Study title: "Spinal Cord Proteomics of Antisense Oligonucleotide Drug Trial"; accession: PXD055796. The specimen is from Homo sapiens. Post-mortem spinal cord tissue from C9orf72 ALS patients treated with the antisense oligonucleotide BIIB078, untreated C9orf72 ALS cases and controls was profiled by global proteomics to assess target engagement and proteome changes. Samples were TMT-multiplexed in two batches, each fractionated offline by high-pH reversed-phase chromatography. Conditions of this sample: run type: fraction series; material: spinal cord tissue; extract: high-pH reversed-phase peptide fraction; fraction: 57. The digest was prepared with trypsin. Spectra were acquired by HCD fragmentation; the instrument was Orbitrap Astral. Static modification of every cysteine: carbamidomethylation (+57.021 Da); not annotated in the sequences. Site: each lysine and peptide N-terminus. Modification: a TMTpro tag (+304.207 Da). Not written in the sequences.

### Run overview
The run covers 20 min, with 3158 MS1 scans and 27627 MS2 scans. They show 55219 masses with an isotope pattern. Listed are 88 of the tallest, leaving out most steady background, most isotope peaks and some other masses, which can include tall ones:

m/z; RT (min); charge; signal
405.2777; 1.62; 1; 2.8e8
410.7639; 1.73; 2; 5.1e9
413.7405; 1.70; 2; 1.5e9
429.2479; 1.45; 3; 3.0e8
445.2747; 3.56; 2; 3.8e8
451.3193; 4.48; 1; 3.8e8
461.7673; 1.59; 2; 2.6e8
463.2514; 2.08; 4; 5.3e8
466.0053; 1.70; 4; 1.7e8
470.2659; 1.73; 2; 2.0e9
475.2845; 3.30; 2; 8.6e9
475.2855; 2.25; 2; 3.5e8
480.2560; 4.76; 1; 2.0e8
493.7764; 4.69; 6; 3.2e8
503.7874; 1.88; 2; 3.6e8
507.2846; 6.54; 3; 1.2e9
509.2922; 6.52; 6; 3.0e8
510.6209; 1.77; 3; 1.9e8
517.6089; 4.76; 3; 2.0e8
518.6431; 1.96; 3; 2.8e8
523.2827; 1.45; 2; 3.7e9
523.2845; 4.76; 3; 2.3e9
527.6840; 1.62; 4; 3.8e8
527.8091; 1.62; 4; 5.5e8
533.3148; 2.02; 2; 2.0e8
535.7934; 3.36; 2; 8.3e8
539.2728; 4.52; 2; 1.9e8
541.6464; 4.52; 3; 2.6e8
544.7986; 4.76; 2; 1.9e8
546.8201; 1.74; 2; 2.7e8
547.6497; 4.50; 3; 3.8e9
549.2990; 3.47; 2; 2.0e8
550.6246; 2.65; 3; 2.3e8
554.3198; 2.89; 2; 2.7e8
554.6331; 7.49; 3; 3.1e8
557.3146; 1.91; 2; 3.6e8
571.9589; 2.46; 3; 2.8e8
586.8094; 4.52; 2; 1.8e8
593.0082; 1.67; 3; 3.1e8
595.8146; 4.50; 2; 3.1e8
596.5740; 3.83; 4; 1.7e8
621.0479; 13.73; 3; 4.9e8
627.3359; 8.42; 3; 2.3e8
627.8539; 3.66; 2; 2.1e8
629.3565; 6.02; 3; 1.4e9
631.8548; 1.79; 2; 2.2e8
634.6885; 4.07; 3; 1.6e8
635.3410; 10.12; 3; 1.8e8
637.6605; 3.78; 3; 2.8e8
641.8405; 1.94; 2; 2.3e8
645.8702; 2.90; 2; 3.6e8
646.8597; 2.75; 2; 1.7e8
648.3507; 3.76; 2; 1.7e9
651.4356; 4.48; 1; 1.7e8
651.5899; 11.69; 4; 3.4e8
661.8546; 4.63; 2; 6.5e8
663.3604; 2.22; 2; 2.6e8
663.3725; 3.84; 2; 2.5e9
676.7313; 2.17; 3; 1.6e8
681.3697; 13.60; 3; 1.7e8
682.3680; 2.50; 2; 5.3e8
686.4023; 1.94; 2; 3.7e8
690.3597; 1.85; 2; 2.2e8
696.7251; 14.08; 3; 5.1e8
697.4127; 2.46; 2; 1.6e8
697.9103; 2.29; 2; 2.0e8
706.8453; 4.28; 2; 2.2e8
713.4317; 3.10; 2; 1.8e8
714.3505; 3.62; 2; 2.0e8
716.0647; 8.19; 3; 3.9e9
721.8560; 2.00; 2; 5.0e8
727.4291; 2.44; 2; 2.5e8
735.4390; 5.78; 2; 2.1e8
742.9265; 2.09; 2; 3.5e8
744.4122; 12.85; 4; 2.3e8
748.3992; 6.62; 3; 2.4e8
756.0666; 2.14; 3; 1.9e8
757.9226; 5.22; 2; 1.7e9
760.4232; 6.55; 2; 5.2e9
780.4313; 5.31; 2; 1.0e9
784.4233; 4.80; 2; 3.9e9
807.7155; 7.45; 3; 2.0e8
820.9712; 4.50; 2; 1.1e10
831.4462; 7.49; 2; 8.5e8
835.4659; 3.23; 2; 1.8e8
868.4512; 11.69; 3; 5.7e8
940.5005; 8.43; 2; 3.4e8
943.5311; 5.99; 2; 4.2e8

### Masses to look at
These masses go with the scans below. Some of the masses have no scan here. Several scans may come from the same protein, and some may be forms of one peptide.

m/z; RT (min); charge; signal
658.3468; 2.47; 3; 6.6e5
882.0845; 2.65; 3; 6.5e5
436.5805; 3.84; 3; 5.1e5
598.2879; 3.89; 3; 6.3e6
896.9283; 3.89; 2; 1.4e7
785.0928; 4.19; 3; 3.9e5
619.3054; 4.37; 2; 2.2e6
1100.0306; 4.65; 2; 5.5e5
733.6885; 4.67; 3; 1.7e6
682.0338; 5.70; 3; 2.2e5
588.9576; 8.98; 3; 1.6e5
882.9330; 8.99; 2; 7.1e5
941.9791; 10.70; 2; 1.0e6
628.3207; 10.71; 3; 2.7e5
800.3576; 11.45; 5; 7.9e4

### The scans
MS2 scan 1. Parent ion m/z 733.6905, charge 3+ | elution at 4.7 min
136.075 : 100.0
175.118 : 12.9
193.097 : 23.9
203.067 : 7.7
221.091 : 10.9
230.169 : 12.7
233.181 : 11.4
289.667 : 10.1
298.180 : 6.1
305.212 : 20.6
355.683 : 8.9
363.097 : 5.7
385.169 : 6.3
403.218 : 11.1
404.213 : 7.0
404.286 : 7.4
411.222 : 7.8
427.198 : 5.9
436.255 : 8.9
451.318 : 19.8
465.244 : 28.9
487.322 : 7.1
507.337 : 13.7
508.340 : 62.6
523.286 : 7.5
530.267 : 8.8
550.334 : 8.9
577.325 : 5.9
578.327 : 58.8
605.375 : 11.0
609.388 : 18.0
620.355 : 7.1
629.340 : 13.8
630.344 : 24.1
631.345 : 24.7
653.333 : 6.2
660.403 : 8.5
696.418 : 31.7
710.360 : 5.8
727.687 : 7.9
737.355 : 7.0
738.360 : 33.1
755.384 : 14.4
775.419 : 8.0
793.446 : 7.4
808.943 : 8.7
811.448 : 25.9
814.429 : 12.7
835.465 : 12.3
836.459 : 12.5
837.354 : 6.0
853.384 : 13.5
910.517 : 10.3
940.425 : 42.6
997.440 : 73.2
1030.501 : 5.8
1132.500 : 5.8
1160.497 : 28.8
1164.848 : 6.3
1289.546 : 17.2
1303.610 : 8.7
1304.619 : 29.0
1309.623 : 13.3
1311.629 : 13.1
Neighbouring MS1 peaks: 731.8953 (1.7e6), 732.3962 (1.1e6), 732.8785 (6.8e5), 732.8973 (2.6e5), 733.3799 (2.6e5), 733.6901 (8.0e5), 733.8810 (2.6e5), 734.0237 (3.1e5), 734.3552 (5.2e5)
Candidates: {"CICN[Deamidated]SGYEVDSTGK": 0.99}
Annotation: 136.075 imm(Y); 193.097 int GY-CO; 203.067 int N[Deamidated]S; 221.091 int GY; 305.212 cleaved tag; 363.097 int CN[Deamidated]S; 451.318 y_1; 465.244 b_1; 508.340 y_2; 550.334 a_2; 578.327 b_2; 609.388 y_3; 696.418 y_4; 710.360 a_3; 727.687 precursor-H2O+++; 738.360 b_3; 811.448 y_5; 853.384 b_4; 910.517 y_6; 940.425 b_5; 997.440 b_6; 1132.500 a_7; 1160.497 b_7; 1289.546 b_8

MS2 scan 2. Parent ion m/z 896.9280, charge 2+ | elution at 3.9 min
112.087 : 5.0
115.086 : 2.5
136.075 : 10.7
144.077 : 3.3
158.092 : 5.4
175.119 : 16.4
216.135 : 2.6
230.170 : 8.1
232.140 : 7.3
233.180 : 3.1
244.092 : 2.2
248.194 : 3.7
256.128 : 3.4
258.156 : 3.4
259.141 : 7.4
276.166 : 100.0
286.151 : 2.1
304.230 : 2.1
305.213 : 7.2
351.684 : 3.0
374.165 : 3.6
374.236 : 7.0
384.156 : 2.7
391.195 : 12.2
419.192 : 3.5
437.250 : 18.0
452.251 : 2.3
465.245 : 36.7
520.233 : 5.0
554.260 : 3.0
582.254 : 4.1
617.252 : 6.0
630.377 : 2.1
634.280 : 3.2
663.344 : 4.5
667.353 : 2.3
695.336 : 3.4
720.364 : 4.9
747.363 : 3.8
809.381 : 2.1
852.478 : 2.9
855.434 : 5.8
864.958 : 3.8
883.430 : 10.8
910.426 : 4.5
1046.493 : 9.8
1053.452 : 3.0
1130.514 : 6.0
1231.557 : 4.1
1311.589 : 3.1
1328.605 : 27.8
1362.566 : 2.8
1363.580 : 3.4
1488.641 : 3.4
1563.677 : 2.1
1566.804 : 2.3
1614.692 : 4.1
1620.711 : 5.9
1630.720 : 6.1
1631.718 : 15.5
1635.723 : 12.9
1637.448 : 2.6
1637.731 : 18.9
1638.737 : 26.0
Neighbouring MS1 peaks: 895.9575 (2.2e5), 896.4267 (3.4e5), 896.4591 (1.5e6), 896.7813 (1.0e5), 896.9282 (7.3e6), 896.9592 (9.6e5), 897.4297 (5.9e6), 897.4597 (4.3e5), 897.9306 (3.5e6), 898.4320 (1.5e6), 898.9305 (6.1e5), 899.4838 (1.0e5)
Candidates: {"CPTGYYLNEDTR": 0.99}
Annotation: 112.087 imm(R-NH3); 136.075 imm(Y); 158.092 y_1-NH3; 175.119 y_1; 244.092 int NE; 256.128 int PTG; 258.156 y_2-H2O; 259.141 y_2-NH3; 276.166 y_2; 305.213 cleaved tag; 374.165 y_3-NH3; 384.156 int GYY; 391.195 y_3; 419.192 int PTGY; 437.250 a_1; 465.245 b_1; 520.233 y_4; 554.260 int YYLN; 582.254 int PTGYY; 617.252 y_5-NH3; 634.280 y_5; 663.344 b_3; 695.336 int PTGYYL; 720.364 b_4; 747.363 y_6; 855.434 a_5; 883.430 b_5; 910.426 y_7; 1046.493 b_6; 1130.514 y_9; 1231.557 y_10; 1311.589 y_11-NH3; 1328.605 y_11

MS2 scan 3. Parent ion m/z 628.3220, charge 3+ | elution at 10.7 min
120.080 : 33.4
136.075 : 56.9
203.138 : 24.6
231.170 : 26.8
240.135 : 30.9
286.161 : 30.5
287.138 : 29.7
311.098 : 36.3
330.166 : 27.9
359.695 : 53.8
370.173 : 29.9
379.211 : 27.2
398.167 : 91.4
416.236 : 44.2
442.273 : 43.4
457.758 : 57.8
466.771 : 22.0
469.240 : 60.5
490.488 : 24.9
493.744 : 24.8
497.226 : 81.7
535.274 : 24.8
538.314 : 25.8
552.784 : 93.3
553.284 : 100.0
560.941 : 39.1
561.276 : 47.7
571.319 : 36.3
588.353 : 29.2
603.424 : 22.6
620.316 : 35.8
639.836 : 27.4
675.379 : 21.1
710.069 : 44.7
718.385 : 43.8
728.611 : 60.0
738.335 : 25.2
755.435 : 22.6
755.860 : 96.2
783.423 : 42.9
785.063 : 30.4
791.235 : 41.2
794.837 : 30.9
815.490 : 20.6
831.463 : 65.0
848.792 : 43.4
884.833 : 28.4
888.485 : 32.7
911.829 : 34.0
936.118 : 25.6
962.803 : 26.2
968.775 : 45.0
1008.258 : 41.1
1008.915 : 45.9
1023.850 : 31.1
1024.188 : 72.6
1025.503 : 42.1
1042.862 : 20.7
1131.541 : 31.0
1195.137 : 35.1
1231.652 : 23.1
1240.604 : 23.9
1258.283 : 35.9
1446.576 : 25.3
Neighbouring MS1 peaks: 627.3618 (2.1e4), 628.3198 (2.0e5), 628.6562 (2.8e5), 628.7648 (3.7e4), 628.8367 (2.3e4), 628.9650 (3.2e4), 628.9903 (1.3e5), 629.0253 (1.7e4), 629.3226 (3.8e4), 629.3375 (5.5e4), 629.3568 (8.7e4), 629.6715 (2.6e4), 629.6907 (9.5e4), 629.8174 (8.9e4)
Candidates: {"HEFLTDGYQDLGAI": 0.99}
Annotation: 120.080 imm(F); 136.075 imm(Y); 203.138 y_2; 286.161 b_2++; 330.166 int LTD; 359.695 b_3++; 416.236 b_4++; 442.273 b_1; 457.758 b_5-H2O++; 552.784 b_7++; 553.284 b_7++ 13C; 571.319 b_2; 718.385 b_3; 755.860 b_10++; 831.463 b_4

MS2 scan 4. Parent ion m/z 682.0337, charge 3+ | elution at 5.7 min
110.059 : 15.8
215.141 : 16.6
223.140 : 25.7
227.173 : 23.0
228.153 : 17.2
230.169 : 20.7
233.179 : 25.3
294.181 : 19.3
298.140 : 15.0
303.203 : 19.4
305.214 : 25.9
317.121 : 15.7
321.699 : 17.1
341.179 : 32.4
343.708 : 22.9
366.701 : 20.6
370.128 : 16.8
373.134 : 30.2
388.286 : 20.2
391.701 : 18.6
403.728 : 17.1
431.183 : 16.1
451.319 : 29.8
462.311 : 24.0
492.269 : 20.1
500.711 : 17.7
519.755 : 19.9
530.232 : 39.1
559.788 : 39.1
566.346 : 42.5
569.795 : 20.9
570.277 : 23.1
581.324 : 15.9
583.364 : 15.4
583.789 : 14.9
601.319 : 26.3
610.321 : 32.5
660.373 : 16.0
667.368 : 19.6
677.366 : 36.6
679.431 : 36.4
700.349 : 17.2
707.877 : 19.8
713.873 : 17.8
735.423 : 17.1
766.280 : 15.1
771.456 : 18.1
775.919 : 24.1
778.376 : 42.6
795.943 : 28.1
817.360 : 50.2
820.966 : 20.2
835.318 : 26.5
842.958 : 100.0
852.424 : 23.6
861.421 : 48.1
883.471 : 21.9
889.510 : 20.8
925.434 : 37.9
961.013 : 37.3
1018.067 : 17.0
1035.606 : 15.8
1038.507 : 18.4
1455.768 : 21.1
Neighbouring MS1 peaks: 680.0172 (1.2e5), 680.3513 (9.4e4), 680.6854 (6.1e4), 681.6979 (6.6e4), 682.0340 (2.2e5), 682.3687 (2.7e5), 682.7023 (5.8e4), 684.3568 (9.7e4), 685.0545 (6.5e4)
Candidates: {"SAM[Oxidation]ADEIQAQLDK": 0.99}
Annotation: 305.214 cleaved tag; 451.319 y_1; 566.346 y_2; 610.321 b_3; 679.431 y_3; 778.376 b_5-H2O; 925.434 b_6; 1038.507 b_7

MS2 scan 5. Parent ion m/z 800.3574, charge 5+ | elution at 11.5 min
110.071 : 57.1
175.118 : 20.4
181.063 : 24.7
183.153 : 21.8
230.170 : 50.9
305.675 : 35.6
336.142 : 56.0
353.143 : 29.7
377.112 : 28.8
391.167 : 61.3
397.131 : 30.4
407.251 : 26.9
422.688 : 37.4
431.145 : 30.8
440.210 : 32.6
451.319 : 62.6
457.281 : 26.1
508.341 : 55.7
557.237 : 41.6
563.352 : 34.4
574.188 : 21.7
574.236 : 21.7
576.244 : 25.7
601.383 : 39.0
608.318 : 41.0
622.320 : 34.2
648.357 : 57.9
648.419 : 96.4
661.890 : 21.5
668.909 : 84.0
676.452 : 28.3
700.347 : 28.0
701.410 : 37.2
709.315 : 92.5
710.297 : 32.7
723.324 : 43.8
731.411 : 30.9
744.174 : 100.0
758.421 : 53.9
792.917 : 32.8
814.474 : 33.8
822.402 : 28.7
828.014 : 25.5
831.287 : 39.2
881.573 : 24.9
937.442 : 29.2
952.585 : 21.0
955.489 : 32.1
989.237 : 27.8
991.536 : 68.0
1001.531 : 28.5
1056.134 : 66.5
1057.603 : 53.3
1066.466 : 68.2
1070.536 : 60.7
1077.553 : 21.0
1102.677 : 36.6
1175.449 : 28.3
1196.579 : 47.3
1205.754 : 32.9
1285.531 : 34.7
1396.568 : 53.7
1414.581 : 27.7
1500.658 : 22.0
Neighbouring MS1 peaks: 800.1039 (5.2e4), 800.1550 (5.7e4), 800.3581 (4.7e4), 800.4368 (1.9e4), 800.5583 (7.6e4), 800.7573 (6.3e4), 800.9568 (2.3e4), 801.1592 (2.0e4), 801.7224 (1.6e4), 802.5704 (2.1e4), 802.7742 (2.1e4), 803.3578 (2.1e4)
Candidates: {"CEDIDECSTIPGICEGGECTNTVSSYFCK as its M+1 isotope": 0.90}
Annotation: 451.319 y_1; 709.315 b_3; 758.421 y_3; 822.402 b_4; 1066.466 b_6; 1396.568 b_9-H2O; 1414.581 b_9

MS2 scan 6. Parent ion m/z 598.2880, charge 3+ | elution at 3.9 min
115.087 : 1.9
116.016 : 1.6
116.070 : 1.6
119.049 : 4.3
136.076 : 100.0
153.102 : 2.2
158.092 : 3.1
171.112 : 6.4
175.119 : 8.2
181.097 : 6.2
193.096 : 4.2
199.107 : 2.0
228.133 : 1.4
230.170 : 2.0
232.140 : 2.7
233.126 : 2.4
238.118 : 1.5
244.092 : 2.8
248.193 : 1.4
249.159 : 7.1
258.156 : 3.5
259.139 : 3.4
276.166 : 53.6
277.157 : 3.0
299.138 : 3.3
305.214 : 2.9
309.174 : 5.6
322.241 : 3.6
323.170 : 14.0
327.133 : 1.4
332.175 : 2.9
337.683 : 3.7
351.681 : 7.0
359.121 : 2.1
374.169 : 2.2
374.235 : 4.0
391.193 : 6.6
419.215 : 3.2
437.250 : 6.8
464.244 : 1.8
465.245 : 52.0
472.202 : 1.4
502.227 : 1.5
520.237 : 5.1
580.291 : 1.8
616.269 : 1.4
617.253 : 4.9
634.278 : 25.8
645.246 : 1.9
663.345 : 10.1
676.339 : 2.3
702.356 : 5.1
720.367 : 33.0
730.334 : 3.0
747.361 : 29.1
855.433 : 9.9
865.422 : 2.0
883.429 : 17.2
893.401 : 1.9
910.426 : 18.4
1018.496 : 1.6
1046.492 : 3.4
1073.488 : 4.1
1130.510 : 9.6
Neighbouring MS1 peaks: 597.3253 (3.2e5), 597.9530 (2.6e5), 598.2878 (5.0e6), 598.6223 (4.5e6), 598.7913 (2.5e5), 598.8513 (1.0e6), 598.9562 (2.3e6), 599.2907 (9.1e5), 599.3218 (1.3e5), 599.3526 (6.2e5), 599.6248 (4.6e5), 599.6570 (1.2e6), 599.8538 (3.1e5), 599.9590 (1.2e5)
The same neutral mass as scan 2, at another charge and at about the same time. Recurring here: that scan's y_1, y_2, y_3, y_4, y_5, y_6, y_7 and y_9.
Candidates: {"CPTGYYLNEDTR": 0.99}
Annotation: 136.076 imm(Y); 158.092 y_1-NH3; 171.112 int PT-CO; 175.119 y_1; 181.097 int PT-H2O; 199.107 int PT; 228.133 int LN; 244.092 int NE; 258.156 y_2-H2O; 259.139 y_2-NH3; 276.166 y_2; 299.138 int YY-CO; 305.214 cleaved tag; 327.133 int YY; 359.121 int NED; 374.169 y_3-NH3; 391.193 y_3; 437.250 a_1; 465.245 b_1; 472.202 int LNED; 502.227 y_4-H2O; 520.237 y_4; 616.269 y_5-H2O; 617.253 y_5-NH3; 634.278 y_5; 663.345 b_3; 702.356 b_4-H2O; 720.367 b_4; 730.334 y_6-NH3; 747.361 y_6; 855.433 a_5; 865.422 b_5-H2O; 883.429 b_5; 893.401 y_7-NH3; 910.426 y_7; 1018.496 a_6; 1046.492 b_6; 1073.488 y_8; 1130.510 y_9

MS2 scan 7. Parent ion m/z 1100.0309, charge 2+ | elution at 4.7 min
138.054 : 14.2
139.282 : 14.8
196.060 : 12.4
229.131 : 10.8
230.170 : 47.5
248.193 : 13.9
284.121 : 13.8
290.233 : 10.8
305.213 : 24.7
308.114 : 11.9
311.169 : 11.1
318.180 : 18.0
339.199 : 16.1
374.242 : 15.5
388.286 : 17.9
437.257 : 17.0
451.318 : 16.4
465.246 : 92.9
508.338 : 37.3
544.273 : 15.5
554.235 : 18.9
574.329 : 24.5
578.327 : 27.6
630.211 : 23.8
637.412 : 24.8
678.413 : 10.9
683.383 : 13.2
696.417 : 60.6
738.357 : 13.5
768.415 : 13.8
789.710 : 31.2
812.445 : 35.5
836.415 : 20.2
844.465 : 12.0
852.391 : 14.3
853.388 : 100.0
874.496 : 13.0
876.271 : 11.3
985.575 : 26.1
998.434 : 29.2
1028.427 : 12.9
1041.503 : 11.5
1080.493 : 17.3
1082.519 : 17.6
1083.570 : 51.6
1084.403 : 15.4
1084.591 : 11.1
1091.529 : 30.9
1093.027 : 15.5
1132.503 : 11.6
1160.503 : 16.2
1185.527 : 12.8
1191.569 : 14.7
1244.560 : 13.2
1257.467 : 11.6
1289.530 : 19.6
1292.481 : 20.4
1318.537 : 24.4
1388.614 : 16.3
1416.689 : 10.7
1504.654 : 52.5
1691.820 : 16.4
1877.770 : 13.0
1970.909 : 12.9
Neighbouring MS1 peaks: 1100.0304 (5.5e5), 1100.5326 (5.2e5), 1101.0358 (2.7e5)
Same neutral mass as scan 1, in a different charge state and at about the same time. The peaks in common include scan 1's b_2, b_3, b_4, b_7, b_8, y_1, y_2 and y_4.
Candidates: {"CICN[Deamidated]SGYEVDSTGK": 0.98}
Annotation: 305.213 cleaved tag; 437.257 a_1; 451.318 y_1; 465.246 b_1; 508.338 y_2; 578.327 b_2; 678.413 y_4-H2O; 696.417 y_4; 738.357 b_3; 853.388 b_4; 1091.529 precursor-NH3++; 1132.503 a_7; 1160.503 b_7; 1289.530 b_8; 1388.614 b_9

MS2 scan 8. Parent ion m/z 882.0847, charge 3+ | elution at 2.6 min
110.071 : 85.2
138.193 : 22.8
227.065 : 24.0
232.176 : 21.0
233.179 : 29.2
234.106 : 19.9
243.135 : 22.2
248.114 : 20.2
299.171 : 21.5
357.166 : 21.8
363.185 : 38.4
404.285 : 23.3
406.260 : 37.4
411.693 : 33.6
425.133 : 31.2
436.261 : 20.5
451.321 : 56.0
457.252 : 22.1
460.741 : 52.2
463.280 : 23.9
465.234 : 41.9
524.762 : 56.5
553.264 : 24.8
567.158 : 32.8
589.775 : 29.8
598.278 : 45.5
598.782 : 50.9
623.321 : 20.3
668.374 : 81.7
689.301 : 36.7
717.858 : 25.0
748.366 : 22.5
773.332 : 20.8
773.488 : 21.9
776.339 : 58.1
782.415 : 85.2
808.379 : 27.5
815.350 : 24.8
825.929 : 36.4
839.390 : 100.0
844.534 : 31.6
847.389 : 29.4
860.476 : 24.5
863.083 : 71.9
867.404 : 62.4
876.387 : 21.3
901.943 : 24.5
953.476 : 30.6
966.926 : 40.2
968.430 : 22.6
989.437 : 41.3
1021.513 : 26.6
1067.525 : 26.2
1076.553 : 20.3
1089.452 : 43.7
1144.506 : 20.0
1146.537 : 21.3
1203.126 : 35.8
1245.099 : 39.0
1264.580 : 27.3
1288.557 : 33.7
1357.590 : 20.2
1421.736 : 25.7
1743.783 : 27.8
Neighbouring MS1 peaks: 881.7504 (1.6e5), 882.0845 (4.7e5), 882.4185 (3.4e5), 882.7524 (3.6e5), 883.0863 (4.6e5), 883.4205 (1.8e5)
Candidates: {"TGCTDINECEIGAHNCGK": 0.90}
Annotation: 110.071 imm(H); 406.260 b_1; 451.321 y_1; 463.280 b_2; 623.321 b_3; 668.374 y_3; 782.415 y_4; 839.390 b_5

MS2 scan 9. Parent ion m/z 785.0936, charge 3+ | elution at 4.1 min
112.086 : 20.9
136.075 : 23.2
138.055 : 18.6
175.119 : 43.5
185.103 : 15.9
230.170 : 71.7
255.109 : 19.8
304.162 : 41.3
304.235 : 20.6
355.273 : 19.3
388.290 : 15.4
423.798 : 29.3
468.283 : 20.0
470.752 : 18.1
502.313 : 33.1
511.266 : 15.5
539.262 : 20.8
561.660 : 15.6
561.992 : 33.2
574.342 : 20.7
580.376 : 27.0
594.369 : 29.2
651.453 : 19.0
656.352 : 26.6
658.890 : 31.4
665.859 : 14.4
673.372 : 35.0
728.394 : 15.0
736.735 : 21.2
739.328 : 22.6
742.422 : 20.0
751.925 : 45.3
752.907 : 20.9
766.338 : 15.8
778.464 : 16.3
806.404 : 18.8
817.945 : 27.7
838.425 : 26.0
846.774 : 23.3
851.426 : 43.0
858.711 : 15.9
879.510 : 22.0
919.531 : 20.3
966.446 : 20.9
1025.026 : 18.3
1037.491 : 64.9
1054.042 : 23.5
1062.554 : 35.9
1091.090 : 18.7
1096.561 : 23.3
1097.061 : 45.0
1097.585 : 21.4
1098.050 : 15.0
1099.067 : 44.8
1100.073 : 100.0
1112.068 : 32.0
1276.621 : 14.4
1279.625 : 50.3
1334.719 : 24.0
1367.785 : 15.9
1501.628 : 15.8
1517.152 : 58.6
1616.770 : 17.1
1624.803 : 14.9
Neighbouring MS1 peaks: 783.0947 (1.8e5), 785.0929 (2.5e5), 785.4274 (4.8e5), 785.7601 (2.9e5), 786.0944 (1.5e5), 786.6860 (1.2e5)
Candidates: {"KHEAIEADIAAYEER": 0.99}
Annotation: 112.086 imm(R-NH3); 136.075 imm(Y); 175.119 y_1; 304.162 y_2; 502.313 b_3++; 594.369 b_5++; 658.890 b_6++; 751.925 b_8++; 851.426 y_7; 879.510 b_11++; 966.446 y_8; 1037.491 y_9; 1279.625 y_11; 1616.770 y_14

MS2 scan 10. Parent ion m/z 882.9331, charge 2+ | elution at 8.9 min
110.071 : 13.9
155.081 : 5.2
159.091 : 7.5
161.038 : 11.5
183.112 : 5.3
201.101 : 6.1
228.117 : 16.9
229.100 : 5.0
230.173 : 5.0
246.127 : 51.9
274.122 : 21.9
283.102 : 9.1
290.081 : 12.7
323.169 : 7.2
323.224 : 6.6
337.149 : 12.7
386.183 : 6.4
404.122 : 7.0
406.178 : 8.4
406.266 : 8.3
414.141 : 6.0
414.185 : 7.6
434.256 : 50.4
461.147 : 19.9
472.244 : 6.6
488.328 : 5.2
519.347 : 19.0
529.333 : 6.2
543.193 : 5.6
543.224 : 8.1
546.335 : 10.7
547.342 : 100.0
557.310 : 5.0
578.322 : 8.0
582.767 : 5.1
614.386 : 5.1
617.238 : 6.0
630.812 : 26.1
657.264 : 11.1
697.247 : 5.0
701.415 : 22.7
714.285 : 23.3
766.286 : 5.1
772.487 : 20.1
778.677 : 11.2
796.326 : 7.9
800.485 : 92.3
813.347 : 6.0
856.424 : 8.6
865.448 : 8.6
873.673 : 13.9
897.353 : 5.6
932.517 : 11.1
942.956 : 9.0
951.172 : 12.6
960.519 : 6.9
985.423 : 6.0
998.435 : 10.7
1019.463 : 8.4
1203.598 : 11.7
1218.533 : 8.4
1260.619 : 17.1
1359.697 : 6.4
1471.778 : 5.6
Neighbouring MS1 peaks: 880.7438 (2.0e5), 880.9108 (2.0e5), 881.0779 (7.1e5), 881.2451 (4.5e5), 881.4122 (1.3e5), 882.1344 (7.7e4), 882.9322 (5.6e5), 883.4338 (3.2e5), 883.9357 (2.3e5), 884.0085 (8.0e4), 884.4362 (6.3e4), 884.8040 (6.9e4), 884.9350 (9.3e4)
Candidates: {"EIPGVCENGVCIN": 0.99}
Annotation: 155.081 int PG; 246.127 int CI-CO; 274.122 int CI; 290.081 int CE; 404.122 int CEN; 406.178 y_3; 406.266 a_1; 414.185 int PGVC; 434.256 b_1; 461.147 int CENG; 519.347 a_2; 529.333 b_2-H2O; 543.224 int PGVCE; 547.342 b_2; 657.264 int PGVCEN; 701.415 b_4; 772.487 a_5; 800.485 b_5; 932.517 a_6; 960.519 b_6; 1203.598 b_8; 1218.533 y_11; 1260.619 b_9; 1359.697 b_10

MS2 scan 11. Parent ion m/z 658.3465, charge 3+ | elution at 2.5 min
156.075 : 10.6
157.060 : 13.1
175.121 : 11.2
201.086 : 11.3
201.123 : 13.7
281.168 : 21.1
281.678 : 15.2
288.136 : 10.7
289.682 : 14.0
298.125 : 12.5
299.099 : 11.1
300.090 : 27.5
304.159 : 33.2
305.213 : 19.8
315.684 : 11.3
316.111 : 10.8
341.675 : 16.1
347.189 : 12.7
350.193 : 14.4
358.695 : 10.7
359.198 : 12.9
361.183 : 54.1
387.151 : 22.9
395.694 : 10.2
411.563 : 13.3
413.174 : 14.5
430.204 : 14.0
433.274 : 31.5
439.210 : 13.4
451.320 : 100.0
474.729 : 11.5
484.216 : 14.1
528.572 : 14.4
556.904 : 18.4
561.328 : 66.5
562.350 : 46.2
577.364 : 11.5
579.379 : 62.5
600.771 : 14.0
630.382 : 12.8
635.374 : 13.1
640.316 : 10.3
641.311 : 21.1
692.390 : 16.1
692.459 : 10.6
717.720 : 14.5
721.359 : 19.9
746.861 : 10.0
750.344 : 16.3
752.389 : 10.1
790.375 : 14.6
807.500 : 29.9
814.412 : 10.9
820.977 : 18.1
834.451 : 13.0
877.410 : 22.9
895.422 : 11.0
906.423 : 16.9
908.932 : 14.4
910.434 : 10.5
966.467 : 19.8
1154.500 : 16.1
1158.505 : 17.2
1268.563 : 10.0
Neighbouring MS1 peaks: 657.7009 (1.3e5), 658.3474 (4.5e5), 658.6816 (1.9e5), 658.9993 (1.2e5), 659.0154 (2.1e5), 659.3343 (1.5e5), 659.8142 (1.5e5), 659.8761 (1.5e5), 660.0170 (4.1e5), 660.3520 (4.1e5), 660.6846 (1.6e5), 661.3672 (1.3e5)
Candidates: {"QQCSSAAEDLQK": 0.99}
Annotation: 281.678 y_2-NH3++; 305.213 cleaved tag; 316.111 int AED; 387.151 int AAED; 433.274 b_1; 451.320 y_1; 561.328 b_2; 562.350 y_2-NH3; 579.379 y_2; 692.459 y_3; 721.359 b_3; 790.375 b_4-H2O; 807.500 y_4; 877.410 b_5-H2O; 895.422 b_5; 966.467 b_6

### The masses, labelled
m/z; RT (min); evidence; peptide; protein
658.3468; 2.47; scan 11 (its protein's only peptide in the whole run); QQCSSAAEDLQK; EVI5L (rests on one peptide)
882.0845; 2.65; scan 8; TGCTDINECEIGAHNCGK; FBN1
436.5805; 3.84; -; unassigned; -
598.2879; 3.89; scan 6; CPTGYYLNEDTR; FBN1
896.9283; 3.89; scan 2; CPTGYYLNEDTR; FBN1
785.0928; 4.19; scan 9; KHEAIEADIAAYEER; SPTBN4
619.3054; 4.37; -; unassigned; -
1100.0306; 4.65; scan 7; CICN[Deamidated]SGYEVDSTGK; FBN1
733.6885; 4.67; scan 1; CICN[Deamidated]SGYEVDSTGK; FBN1
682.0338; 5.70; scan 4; SAM[Oxidation]ADEIQAQLDK; SPTBN4
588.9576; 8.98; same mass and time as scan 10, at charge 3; EIPGVCENGVCIN; FBN1
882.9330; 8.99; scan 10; EIPGVCENGVCIN; FBN1
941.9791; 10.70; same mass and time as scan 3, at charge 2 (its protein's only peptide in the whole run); HEFLTDGYQDLGAI; PTPRZ1 (rests on one peptide)
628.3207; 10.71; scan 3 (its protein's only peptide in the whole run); HEFLTDGYQDLGAI; PTPRZ1 (rests on one peptide)
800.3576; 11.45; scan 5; CEDIDECSTIPGICEGGECTNTVSSYFCK as its M+1 isotope; FBN1

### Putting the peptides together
- Scans 1, 2, 5, 6, 7, 8 and 10: 5 peptides of Fibrillin-1 (FBN1, P35555). These scans cover residues 286-314, 748-761, 1318-1335, 1633-1644 and 1772-1784 of its 2871 residues.
- Scans 4 and 9: 2 peptides of Spectrin beta chain, non-erythrocytic 4 (SPTBN4, Q9H254). These scans cover residues 470-484 and 2013-2025 of its 2564 residues.